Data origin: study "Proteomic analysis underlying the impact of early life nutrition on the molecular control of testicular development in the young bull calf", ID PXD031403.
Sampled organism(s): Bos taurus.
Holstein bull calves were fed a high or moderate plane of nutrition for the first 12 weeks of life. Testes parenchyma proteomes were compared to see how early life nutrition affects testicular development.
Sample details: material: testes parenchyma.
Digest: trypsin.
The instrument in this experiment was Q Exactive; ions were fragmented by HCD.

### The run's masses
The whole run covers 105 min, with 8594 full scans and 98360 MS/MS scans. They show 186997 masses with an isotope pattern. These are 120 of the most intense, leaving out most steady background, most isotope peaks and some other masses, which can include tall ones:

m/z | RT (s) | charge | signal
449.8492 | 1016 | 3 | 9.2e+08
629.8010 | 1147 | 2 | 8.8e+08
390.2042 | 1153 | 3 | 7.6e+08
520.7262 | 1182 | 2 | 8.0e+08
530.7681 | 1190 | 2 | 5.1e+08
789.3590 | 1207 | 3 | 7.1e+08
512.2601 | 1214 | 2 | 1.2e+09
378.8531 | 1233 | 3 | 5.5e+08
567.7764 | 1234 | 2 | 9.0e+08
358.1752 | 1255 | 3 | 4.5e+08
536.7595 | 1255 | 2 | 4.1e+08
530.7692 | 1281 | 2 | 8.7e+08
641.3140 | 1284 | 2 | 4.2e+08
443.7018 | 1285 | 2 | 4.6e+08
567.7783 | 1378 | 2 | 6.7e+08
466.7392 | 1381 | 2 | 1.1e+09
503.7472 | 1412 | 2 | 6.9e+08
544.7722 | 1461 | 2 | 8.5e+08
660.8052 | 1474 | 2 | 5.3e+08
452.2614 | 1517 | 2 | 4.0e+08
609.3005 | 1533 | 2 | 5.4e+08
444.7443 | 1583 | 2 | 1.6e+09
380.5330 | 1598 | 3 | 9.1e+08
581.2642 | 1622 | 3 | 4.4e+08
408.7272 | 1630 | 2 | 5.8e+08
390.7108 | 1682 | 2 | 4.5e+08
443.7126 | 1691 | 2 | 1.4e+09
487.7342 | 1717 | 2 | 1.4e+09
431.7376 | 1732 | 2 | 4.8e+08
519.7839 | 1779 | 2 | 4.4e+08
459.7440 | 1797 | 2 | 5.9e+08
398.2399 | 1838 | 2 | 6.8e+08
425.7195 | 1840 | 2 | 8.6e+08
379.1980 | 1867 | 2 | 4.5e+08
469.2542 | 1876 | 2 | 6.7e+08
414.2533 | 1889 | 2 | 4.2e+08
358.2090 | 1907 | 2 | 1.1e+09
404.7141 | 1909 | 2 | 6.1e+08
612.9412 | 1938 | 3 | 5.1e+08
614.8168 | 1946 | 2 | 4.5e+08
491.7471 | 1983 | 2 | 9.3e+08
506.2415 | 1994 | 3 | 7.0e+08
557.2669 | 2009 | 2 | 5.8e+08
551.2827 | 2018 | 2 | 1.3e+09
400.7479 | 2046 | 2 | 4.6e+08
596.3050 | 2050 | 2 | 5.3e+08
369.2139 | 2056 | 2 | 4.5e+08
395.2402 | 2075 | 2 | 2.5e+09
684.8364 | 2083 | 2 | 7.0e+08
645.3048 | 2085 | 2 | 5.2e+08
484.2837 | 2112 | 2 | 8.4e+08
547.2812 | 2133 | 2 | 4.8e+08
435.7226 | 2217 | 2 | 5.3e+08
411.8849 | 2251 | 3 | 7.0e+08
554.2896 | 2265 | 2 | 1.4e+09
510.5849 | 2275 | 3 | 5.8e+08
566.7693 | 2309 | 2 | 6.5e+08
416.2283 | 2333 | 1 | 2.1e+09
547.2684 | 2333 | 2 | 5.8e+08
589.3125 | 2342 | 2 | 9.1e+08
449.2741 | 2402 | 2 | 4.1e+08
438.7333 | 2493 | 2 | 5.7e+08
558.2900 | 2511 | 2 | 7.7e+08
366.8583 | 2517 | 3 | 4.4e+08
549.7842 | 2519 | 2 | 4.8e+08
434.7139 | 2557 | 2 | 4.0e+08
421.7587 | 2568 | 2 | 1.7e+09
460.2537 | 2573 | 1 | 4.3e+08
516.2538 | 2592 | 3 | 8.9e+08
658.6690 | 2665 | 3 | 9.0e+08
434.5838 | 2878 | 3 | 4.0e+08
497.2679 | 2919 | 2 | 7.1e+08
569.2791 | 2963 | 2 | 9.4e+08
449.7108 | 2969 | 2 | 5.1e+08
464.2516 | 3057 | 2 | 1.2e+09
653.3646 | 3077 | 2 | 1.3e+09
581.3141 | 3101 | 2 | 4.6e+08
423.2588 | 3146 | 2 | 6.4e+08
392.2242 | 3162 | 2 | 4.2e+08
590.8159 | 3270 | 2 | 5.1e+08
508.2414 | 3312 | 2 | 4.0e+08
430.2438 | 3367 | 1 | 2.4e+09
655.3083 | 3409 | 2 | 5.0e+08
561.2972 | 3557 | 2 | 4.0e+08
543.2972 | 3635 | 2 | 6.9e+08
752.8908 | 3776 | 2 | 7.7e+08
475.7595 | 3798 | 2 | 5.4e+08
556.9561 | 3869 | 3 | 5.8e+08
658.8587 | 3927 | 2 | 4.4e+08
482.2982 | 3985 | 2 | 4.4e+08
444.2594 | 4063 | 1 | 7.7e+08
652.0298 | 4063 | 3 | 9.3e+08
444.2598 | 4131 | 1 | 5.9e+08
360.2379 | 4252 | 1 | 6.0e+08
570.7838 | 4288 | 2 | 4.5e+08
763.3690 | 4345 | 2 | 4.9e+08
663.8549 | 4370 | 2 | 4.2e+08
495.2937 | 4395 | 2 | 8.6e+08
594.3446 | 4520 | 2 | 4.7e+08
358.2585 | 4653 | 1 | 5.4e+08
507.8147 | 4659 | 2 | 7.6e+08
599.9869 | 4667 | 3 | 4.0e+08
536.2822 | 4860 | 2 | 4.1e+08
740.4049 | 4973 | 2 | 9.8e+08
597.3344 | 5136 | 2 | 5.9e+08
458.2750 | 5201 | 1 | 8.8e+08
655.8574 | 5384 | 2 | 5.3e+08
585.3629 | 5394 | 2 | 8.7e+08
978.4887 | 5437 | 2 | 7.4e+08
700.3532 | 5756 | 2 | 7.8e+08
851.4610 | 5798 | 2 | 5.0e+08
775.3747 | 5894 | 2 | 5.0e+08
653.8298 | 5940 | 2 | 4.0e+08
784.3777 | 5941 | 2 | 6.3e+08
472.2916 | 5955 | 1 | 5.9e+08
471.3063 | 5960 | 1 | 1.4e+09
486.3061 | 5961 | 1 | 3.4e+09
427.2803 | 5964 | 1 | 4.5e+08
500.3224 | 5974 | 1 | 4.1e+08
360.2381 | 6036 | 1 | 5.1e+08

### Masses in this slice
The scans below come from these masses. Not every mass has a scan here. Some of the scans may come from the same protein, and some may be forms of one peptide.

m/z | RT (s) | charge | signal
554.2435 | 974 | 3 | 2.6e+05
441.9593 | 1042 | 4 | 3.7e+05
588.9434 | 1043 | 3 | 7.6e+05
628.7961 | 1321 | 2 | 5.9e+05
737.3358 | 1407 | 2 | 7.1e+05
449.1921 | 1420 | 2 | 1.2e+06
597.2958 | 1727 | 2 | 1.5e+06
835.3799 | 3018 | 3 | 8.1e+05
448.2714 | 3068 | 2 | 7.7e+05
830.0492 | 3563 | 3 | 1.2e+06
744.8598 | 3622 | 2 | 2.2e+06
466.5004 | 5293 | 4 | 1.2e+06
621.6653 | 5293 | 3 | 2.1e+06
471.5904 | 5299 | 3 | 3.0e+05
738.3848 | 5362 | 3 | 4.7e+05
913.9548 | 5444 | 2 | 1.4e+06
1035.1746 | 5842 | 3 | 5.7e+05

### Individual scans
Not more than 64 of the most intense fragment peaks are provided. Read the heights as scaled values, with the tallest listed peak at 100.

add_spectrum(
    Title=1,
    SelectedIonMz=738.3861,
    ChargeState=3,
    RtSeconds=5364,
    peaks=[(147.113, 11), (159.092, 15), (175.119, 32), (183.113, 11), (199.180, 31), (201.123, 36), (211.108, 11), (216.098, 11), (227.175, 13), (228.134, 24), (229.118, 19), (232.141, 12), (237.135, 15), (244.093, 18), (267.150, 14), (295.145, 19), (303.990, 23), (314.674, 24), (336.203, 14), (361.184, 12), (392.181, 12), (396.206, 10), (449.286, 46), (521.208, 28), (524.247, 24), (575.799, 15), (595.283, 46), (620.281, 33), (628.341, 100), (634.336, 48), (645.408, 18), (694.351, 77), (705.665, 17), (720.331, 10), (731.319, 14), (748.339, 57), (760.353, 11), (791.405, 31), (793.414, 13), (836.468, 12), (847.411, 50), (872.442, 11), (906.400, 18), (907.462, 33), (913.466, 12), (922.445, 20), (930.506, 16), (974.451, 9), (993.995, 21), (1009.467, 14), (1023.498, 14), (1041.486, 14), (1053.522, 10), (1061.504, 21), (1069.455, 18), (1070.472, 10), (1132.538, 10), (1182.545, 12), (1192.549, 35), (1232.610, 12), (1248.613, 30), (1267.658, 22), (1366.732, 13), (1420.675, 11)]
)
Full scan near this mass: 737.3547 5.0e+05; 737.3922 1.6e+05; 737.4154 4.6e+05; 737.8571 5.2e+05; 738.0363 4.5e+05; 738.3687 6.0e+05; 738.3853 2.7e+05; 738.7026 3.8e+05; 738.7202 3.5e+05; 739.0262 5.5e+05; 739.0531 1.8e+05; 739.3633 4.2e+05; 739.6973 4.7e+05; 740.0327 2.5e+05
Peak labels:
175.119,y1
199.180,a2
227.175,b2
232.141,y2
361.184,y3
521.208,y4
620.281,y5
634.336,b11²⁺
731.319,y6-NH3
748.339,y6
836.468,b7-NH3
847.411,y7
872.442,y15²⁺
993.995,y17²⁺
1061.504,y9
1132.538,y10
1267.658,b11
1366.732,b12
First choice: LLQDVRQDLADVVQVC[+57.0215]EGR (almost certain, 99%)
From: Cytoplasmic dynein 1 heavy chain 1 (DYNC1H1, E1BDX8)
Probably co-isolated: DLYANTVLSGGTTMYPGIADR, charge 3, m/z 739.02; its peaks: b2 229.118, b3 392.181, y6 628.341, y7 791.405, y8 922.445, y9 1023.498

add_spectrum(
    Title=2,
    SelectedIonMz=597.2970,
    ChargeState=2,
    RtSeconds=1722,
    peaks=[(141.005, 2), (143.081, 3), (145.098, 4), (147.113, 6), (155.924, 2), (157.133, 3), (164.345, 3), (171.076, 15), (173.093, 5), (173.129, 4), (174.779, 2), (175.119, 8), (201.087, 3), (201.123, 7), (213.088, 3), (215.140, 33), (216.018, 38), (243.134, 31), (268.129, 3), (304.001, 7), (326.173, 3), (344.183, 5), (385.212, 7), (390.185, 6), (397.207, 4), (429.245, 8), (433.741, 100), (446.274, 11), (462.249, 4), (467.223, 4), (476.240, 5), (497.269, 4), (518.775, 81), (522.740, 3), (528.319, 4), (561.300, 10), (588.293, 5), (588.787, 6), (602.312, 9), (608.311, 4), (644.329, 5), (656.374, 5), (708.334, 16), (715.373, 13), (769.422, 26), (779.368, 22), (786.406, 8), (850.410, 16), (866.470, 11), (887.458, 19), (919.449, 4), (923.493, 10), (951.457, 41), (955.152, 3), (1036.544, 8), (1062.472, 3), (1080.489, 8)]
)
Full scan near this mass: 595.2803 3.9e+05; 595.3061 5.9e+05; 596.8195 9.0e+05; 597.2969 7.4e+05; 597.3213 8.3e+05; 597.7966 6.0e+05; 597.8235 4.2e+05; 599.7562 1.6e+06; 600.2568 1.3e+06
Peak labels:
175.119,y1
215.140,a2
243.134,b2
326.173,b3-H2O
344.183,b3
390.185,y7²⁺
397.207,b4-H2O
429.245,y4-NH3
446.274,y4
467.223,y9-H2O²⁺
476.240,y9²⁺
561.300,y5
588.293,precursor-H2O²⁺
588.787,precursor-NH3²⁺
708.334,y6
715.373,y7-CH4SO
779.368,y7
786.406,y8-CH4SO
850.410,y8
887.458,y9-CH4SO
951.457,y9
1062.472,y10-H2O
1080.489,y10
First choice: IETAAM[+15.9949]DGTLR (almost certain, 99%)
From: Prolow-density lipoprotein receptor-related protein 1 (LRP1, E1BGJ0)

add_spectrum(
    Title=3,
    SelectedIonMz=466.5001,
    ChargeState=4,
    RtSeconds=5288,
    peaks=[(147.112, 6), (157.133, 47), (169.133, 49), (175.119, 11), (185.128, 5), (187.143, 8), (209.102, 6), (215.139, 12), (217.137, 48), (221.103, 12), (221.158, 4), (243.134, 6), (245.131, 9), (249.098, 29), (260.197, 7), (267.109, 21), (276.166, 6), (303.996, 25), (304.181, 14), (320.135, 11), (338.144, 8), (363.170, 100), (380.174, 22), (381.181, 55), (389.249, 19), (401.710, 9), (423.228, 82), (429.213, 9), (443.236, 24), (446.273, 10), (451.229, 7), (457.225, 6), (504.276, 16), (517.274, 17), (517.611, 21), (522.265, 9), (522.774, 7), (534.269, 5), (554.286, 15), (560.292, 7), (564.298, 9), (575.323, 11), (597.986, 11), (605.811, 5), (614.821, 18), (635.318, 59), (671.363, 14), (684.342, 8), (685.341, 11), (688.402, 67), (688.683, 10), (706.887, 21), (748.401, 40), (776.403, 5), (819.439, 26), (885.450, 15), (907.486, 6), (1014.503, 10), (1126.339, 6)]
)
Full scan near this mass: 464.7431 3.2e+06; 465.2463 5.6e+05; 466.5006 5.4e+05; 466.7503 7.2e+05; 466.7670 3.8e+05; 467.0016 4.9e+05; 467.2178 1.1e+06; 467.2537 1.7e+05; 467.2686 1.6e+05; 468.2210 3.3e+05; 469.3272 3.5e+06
Peak labels:
157.133,a2
175.119,y1
185.128,b2
276.166,y2
320.135,internal EHA-H2O
338.144,internal EHA
389.249,y3
443.236,y7²⁺
451.229,b4
504.276,y4
517.274,y13³⁺
517.611,y13³⁺ 13C
522.265,b5
560.292,y14³⁺
564.298,y9²⁺
597.986,y15³⁺
605.811,y10-H2O²⁺
614.821,y10²⁺
635.318,y5
671.363,y11²⁺
706.887,y12²⁺
748.401,y6
1014.503,y8
First choice: ALEHALTLEHIMDLTR (almost certain, 99%)
From: Cytoplasmic dynein 1 heavy chain 1 (DYNC1H1, E1BDX8)

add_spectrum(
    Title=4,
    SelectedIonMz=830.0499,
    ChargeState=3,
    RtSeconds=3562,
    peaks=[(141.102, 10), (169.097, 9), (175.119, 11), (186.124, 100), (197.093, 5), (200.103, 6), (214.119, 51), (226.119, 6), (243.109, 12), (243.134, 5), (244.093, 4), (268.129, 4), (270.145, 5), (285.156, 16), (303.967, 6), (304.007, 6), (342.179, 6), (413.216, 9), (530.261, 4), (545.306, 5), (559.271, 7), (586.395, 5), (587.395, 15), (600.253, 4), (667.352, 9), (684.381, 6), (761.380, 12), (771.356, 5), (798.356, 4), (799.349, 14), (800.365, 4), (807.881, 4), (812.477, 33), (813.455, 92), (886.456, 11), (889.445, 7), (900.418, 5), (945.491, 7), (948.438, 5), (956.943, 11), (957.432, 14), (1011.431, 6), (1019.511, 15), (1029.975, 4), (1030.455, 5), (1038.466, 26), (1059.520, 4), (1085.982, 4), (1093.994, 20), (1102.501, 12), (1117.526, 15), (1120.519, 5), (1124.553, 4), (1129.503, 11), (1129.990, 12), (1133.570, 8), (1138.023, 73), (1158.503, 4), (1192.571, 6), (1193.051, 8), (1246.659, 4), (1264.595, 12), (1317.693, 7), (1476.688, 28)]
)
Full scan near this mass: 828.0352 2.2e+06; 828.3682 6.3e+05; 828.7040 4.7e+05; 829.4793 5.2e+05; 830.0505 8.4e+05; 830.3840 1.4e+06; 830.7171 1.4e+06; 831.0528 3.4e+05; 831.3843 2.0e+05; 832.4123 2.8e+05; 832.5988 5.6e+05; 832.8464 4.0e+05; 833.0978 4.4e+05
Peak labels:
175.119,y1
186.124,a2
197.093,b2-NH3
200.103,internal AQ
214.119,b2
243.134,internal LE
268.129,b3-NH3
285.156,b3
413.216,b4
545.306,y4
559.271,y9²⁺
761.380,y6
798.356,y13-H2O²⁺
800.365,b14²⁺
889.445,y7
948.438,y16-NH3²⁺
956.943,y16²⁺
1038.466,y17²⁺
1093.994,y18-NH3²⁺
1102.501,y18²⁺
1117.526,y9
1129.503,y19-NH3²⁺
1138.023,y19²⁺
1264.595,y10
1476.688,y12
First choice: NVAQYNANHPDFPMQSEQLER (almost certain, 99%)
From: Cytoplasmic dynein 1 heavy chain 1 (DYNC1H1, E1BDX8)

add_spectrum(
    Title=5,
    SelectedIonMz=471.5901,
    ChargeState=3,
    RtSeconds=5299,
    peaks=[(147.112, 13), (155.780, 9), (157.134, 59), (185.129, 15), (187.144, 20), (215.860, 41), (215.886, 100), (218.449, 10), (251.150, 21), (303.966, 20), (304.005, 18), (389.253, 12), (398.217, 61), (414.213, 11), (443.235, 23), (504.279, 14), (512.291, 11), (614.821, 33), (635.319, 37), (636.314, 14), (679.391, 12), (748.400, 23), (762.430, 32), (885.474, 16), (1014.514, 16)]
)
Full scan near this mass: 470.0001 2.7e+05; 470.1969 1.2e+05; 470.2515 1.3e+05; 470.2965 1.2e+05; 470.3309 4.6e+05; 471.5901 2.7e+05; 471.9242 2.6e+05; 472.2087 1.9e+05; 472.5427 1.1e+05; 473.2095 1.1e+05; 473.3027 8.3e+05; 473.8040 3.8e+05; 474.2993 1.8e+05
Against scan 3, the neutral mass is about 450.22 Da lighter. The peaks in common include scan 3's b2, y3, y4, y5, y6, y7²⁺, y8 and y10²⁺.
Peak labels:
157.134,a2
185.129,b2
389.253,y3
443.235,y7²⁺
504.279,y4
614.821,y10²⁺
635.319,y5
748.400,y6
885.474,y7
1014.514,y8
First choice: ALTLEHIMDLTR (almost certain, 99%)
From: Cytoplasmic dynein 1 heavy chain 1 (DYNC1H1, E1BDX8)

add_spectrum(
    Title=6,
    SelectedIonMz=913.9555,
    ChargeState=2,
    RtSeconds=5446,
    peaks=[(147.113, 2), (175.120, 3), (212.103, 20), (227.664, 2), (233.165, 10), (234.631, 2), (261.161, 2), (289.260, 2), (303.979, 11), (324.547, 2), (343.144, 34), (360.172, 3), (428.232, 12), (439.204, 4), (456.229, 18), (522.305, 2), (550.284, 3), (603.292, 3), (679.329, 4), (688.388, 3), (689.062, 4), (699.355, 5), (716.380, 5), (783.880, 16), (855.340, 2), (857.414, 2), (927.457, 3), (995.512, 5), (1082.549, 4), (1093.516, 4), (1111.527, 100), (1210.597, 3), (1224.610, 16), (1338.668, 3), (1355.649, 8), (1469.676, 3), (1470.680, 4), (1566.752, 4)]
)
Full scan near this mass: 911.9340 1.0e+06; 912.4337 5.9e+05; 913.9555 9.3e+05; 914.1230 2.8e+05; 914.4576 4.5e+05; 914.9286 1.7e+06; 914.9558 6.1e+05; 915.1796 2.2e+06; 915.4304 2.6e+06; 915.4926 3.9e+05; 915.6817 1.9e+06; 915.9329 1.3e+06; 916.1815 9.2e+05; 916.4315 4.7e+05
Peak labels:
147.113,y1
212.103,internal PN
233.165,a2
261.161,b2
343.144,internal PNM
456.229,internal PNML
550.284,y5
603.292,b5
679.329,y6
688.388,a6
699.355,b6-NH3
716.380,b6
783.880,y14²⁺
857.414,y15²⁺
927.457,y8
1093.516,y10-H2O
1111.527,y10
1224.610,y11
1355.649,y12
1566.752,y14
First choice: LFPNMLPSTFETQSSK (almost certain, 99%)
From: Mitochondrial proton/calcium exchanger protein (LETM1, Q0VCA3)

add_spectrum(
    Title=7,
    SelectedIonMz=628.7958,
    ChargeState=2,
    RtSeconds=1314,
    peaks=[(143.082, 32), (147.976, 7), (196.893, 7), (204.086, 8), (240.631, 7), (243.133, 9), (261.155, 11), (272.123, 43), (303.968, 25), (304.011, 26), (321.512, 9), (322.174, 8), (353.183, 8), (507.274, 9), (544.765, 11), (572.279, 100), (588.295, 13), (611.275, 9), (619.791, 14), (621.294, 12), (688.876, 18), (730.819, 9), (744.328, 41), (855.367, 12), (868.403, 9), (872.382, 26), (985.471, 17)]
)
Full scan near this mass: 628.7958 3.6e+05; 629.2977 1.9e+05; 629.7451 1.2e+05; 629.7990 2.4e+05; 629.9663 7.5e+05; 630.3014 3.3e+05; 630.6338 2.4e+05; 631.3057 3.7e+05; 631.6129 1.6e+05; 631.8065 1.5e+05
Peak labels:
143.082,b2
243.133,internal EL
272.123,b3
572.279,y6
619.791,precursor-H2O²⁺
744.328,y8
855.367,y9-NH3
872.382,y9
985.471,y10
First choice: AAELQGDPGGGER (highly likely, 90%)
From: Rab11 family-interacting protein 5 (RAB11FIP5, E1BNE5)

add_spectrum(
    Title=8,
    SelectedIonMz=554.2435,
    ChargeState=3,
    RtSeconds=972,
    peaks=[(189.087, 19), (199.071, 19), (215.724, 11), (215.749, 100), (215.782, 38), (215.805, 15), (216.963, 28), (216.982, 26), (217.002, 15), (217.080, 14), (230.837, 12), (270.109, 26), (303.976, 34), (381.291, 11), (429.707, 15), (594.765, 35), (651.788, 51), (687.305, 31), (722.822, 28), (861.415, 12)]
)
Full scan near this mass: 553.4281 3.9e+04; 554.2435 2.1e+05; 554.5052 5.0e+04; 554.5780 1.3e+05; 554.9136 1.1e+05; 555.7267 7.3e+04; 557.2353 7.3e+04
Peak labels:
189.087,a2
199.071,b2-H2O
217.080,b2
270.109,b3-H2O
429.707,y7²⁺
594.765,y11²⁺
651.788,y12²⁺
687.305,y13²⁺
722.822,y14²⁺
First choice: DTAANGASDEEDGRPR (highly likely, 90%)
From: Serine incorporator 3 (SERINC3, A4FUZ5)

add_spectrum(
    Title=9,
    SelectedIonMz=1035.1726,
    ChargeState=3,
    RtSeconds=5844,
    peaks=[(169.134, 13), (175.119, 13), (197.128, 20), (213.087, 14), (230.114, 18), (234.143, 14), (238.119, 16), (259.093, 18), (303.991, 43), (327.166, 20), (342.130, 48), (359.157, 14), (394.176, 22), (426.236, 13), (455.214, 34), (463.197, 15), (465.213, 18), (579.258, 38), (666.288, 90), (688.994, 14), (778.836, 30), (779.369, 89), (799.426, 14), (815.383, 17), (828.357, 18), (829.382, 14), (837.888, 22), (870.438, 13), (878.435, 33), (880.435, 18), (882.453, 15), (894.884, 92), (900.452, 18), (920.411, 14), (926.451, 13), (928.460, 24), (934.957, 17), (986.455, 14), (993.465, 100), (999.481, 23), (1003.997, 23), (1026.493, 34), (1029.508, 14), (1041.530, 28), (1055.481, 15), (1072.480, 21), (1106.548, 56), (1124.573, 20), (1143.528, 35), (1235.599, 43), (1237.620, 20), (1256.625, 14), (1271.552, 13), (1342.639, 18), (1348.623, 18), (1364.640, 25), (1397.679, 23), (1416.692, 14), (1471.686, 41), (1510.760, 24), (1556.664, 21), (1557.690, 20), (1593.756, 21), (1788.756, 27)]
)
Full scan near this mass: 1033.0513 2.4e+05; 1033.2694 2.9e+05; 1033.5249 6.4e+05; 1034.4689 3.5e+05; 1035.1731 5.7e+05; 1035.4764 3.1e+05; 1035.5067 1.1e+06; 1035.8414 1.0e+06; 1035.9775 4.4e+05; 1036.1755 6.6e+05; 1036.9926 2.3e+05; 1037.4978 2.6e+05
Peak labels:
169.134,internal PV-CO
197.128,internal PV
230.114,internal TQ
234.143,y2
259.093,internal EE
359.157,internal TQE
394.176,y3
465.213,y4
579.258,y5
666.288,y6
779.369,y7
870.438,b16²⁺
878.435,y8
882.453,b9
926.451,b17-NH3²⁺
934.957,b17²⁺
993.465,y9
999.481,b18²⁺
1029.508,precursor-NH3³⁺
1106.548,y10
1235.599,y11
1364.640,y12
1397.679,b13
1510.760,b14
1593.756,y14
First choice: DSAPVLEGLKEEEITQEEIDVLSNAC[+57.0215]SK (almost certain, 99%)
From: Mitochondrial proton/calcium exchanger protein (LETM1, Q0VCA3)

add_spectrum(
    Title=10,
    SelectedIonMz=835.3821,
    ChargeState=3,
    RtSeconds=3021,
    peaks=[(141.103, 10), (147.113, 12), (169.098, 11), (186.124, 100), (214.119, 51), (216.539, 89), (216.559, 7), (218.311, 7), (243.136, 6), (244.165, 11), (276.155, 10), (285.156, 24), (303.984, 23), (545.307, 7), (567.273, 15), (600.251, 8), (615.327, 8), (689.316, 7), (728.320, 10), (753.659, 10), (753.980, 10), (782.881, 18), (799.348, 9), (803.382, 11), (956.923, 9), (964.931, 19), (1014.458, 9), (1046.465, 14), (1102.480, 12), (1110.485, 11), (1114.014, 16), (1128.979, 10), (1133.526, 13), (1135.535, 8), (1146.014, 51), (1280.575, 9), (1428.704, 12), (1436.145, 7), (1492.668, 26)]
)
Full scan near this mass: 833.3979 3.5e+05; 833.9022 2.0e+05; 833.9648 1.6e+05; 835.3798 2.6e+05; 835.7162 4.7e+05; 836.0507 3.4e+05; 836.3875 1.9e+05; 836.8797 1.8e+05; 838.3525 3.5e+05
Against scan 4, this peptide measures about 16.00 Da heavier. Recurring here: scan 4's b2, b3 and y4. Shifted by that mass, divided by the ion's charge: that scan's y9 to 1133.526, y9²⁺ to 567.273, y12 to 1492.668, y16²⁺ to 964.931, y17²⁺ to 1046.465.
Peak labels:
186.124,a2
214.119,b2
243.136,internal LE
285.156,b3
545.307,y4
567.273,y9²⁺
689.316,y11-H2O²⁺
799.348,b14-H2O²⁺
964.931,y16²⁺
1014.458,y17-CH4SO²⁺
1046.465,y17²⁺
1110.485,y18²⁺
1114.014,y19-CH4SO²⁺
1133.526,y9
1146.014,y19²⁺
1492.668,y12
First choice: NVAQYNANHPDFPM[+15.9949]QSEQLER (highly likely, 90%)
From: Cytoplasmic dynein 1 heavy chain 1 (DYNC1H1, E1BDX8)

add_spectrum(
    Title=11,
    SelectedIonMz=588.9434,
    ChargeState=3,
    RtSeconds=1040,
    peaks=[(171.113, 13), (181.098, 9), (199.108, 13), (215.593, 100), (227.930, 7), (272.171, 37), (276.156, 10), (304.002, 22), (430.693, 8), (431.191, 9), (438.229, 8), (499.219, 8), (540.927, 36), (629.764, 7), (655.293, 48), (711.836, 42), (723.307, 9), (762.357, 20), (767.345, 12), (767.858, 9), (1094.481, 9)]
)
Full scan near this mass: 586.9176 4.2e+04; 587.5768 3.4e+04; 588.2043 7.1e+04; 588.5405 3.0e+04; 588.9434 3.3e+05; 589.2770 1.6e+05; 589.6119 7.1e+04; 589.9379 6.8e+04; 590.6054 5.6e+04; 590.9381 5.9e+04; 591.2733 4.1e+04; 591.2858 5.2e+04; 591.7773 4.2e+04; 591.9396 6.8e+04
Peak labels:
276.156,y2
430.693,y8²⁺
431.191,y8²⁺ 13C
438.229,b5-H2O
499.219,y9²⁺
540.927,y16³⁺
655.293,y13²⁺
711.836,y14²⁺
723.307,y7
762.357,y15²⁺
1094.481,y10
First choice: GSPTLGASPHHSSSGEEK (highly likely, 90%)
From: Rab11 family-interacting protein 5 (RAB11FIP5, E1BNE5)

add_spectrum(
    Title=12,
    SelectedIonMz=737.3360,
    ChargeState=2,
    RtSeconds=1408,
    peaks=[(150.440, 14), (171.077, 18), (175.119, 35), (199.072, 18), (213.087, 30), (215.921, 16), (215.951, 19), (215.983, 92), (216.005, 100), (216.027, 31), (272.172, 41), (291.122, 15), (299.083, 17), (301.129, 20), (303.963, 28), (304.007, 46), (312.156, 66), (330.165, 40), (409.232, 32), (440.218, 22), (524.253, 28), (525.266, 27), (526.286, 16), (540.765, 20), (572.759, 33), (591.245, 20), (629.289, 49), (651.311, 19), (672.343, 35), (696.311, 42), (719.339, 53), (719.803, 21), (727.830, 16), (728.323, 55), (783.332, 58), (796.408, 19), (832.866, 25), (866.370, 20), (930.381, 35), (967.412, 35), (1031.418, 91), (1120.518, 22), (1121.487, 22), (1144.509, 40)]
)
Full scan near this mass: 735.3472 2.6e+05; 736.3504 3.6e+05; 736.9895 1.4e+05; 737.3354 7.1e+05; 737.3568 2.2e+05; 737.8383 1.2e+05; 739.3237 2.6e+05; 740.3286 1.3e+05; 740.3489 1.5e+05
Peak labels:
175.119,y1
213.087,b2-H2O
272.172,y2
312.156,b3-H2O
330.165,b3
409.232,y3
524.253,y4
526.286,b5-H2O
572.759,y10²⁺
696.311,y6
728.323,precursor-H2O²⁺
783.332,y7
866.370,y8-CH4SO
930.381,y8
1031.418,y9
1144.509,y10
First choice: ETVITM[+15.9949]SGDDHPR (almost certain, 99%)
From: Prolow-density lipoprotein receptor-related protein 1 (LRP1, E1BGJ0)

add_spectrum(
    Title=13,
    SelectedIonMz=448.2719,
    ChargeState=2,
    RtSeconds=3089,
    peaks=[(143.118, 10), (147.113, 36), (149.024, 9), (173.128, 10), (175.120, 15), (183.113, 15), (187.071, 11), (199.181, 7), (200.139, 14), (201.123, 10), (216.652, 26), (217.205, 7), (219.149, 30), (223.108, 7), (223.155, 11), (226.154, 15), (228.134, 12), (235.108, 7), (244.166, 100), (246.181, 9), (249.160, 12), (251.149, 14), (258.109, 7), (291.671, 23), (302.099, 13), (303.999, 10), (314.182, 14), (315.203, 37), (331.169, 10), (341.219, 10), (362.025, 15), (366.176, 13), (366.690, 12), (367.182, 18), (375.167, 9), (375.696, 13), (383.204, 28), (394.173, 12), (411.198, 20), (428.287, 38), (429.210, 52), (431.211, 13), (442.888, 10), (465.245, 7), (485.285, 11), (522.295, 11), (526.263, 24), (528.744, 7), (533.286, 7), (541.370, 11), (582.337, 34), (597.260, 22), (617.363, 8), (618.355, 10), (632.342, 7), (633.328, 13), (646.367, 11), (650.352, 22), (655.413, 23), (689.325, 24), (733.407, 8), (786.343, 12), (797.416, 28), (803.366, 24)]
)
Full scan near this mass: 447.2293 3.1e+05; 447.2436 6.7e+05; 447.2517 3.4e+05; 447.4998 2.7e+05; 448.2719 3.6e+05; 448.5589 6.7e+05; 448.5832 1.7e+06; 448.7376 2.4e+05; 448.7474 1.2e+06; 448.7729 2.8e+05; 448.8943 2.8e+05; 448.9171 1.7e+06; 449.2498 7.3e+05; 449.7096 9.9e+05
Peak labels:
173.128,a2
175.120,y1
183.113,b2-H2O
201.123,b2
291.671,y5²⁺
485.285,y4
582.337,y5
First choice: LSLPPNVR (about even, 50%)
From: Cytoplasmic dynein 1 heavy chain 1 (DYNC1H1, E1BDX8), if the peptide is right

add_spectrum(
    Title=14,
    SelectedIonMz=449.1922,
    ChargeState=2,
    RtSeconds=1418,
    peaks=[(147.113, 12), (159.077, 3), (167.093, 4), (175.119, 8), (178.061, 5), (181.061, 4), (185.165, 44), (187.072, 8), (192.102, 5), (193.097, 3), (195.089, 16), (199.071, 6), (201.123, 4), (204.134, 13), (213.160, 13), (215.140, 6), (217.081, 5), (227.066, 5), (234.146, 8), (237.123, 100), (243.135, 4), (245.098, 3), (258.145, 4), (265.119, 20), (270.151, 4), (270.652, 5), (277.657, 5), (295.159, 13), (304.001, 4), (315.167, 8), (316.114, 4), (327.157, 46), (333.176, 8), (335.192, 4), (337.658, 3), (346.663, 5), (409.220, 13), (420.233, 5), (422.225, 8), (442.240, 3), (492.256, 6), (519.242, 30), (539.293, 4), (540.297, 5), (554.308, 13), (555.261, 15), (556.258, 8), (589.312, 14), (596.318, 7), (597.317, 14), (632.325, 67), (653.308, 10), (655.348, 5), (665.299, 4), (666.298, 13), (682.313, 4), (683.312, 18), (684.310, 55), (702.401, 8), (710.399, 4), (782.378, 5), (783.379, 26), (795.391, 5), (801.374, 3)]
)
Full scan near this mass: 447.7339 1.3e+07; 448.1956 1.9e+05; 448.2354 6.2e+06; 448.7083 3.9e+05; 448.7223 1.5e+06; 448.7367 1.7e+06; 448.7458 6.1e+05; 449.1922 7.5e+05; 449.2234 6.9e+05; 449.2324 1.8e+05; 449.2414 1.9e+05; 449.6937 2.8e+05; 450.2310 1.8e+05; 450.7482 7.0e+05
Peak labels:
175.119,y1
217.081,a2
227.066,b2-H2O
295.159,y5-CH4SO²⁺
327.157,y5²⁺
409.220,y3
492.256,y4-CH4SO
556.258,y4
589.312,y5-CH4SO
653.308,y5
First choice: EDPM[+15.9949]SFR (highly likely, 90%)
From: Protein transport protein Sec23B (SEC23B, Q3SZN2)

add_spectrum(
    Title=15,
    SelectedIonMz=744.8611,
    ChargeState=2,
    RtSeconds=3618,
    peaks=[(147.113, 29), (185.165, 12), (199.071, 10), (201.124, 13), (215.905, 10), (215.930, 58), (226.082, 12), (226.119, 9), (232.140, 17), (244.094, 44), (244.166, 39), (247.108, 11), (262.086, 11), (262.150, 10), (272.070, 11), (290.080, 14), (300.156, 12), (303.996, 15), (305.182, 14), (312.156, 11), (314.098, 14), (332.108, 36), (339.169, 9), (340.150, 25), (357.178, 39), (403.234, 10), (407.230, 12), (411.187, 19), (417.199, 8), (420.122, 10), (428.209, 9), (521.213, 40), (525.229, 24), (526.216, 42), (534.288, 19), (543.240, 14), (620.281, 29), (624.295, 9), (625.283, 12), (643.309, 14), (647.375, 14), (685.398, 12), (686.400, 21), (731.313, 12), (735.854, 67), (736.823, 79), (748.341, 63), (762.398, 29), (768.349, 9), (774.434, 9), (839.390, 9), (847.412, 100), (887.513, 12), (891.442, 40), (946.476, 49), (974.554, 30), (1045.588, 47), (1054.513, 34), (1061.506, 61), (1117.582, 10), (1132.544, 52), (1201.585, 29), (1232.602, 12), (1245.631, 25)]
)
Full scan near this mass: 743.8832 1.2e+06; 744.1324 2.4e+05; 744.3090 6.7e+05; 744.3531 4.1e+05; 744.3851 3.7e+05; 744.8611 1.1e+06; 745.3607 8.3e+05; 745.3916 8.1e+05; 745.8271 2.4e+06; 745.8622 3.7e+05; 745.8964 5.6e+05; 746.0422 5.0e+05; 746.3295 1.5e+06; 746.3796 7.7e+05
Against scan 1, this peptide measures about 724.43 Da lighter. Shared peaks include that scan's y2, y4, y5, y6, y7, y9 and y10. Shifted by that mass: scan 1's b11 to 543.240 (b5 here).
Peak labels:
226.082,b2-H2O
232.140,y2
244.094,b2
262.086,internal C[+57.0215]E-CO
272.070,internal C[+57.0215]E-H2O
290.080,internal C[+57.0215]E
300.156,internal DLA
339.169,b3-H2O
340.150,b3-NH3
357.178,b3
411.187,b4-NH3
428.209,b4
521.213,y4
525.229,b5-H2O
526.216,b5-NH3
543.240,b5
620.281,y5
624.295,b6-H2O
625.283,b6-NH3
731.313,y6-NH3
735.854,precursor-H2O²⁺
748.341,y6
847.412,y7
946.476,y8
1061.506,y9
1132.544,y10
1245.631,y11
First choice: QDLADVVQVC[+57.0215]EGR (almost certain, 99%)
From: Cytoplasmic dynein 1 heavy chain 1 (DYNC1H1, E1BDX8)

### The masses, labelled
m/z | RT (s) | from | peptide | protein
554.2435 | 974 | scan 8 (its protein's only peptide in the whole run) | DTAANGASDEEDGRPR | SERINC3 (rests on one peptide)
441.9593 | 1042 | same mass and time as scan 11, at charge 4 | GSPTLGASPHHSSSGEEK | RAB11FIP5
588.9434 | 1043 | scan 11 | GSPTLGASPHHSSSGEEK | RAB11FIP5
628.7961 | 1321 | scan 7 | AAELQGDPGGGER | RAB11FIP5
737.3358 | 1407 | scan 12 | ETVITM[+15.9949]SGDDHPR | LRP1
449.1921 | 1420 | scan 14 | EDPM[+15.9949]SFR | SEC23B
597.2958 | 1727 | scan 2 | IETAAM[+15.9949]DGTLR | LRP1
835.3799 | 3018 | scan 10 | NVAQYNANHPDFPM[+15.9949]QSEQLER | DYNC1H1
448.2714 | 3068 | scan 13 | LSLPPNVR (uncertain) | DYNC1H1, if the peptide is right
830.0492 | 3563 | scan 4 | NVAQYNANHPDFPMQSEQLER | DYNC1H1
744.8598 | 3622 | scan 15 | QDLADVVQVC[+57.0215]EGR | DYNC1H1
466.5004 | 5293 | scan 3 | ALEHALTLEHIMDLTR | DYNC1H1
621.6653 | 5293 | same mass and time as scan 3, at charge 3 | ALEHALTLEHIMDLTR | DYNC1H1
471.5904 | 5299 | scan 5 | ALTLEHIMDLTR | DYNC1H1
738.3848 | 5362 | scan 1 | LLQDVRQDLADVVQVC[+57.0215]EGR | DYNC1H1
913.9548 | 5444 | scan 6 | LFPNMLPSTFETQSSK | LETM1
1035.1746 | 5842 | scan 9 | DSAPVLEGLKEEEITQEEIDVLSNAC[+57.0215]SK | LETM1

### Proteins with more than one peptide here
- Scans 1, 3, 4, 5, 10 and 15: 5 peptides of Cytoplasmic dynein 1 heavy chain 1 (DYNC1H1, E1BDX8). These scans cover residues 2461-2476, 2493-2513 and 4448-4466 of its 4671 residues. Scan 13 may belong here too.
- Scans 2 and 12: 2 peptides of Prolow-density lipoprotein receptor-related protein 1 (LRP1, E1BGJ0). These scans cover residues 2323-2335 and 4028-4038 of its 4546 residues.
- Scans 6 and 9: 2 peptides of Mitochondrial proton/calcium exchanger protein (LETM1, Q0VCA3). These scans cover residues 217-232 and 519-546 of its 732 residues.
- Scans 7 and 11: 2 peptides of Rab11 family-interacting protein 5 (RAB11FIP5, E1BNE5). These scans cover residues 487-504 and 683-695 of its 1317 residues.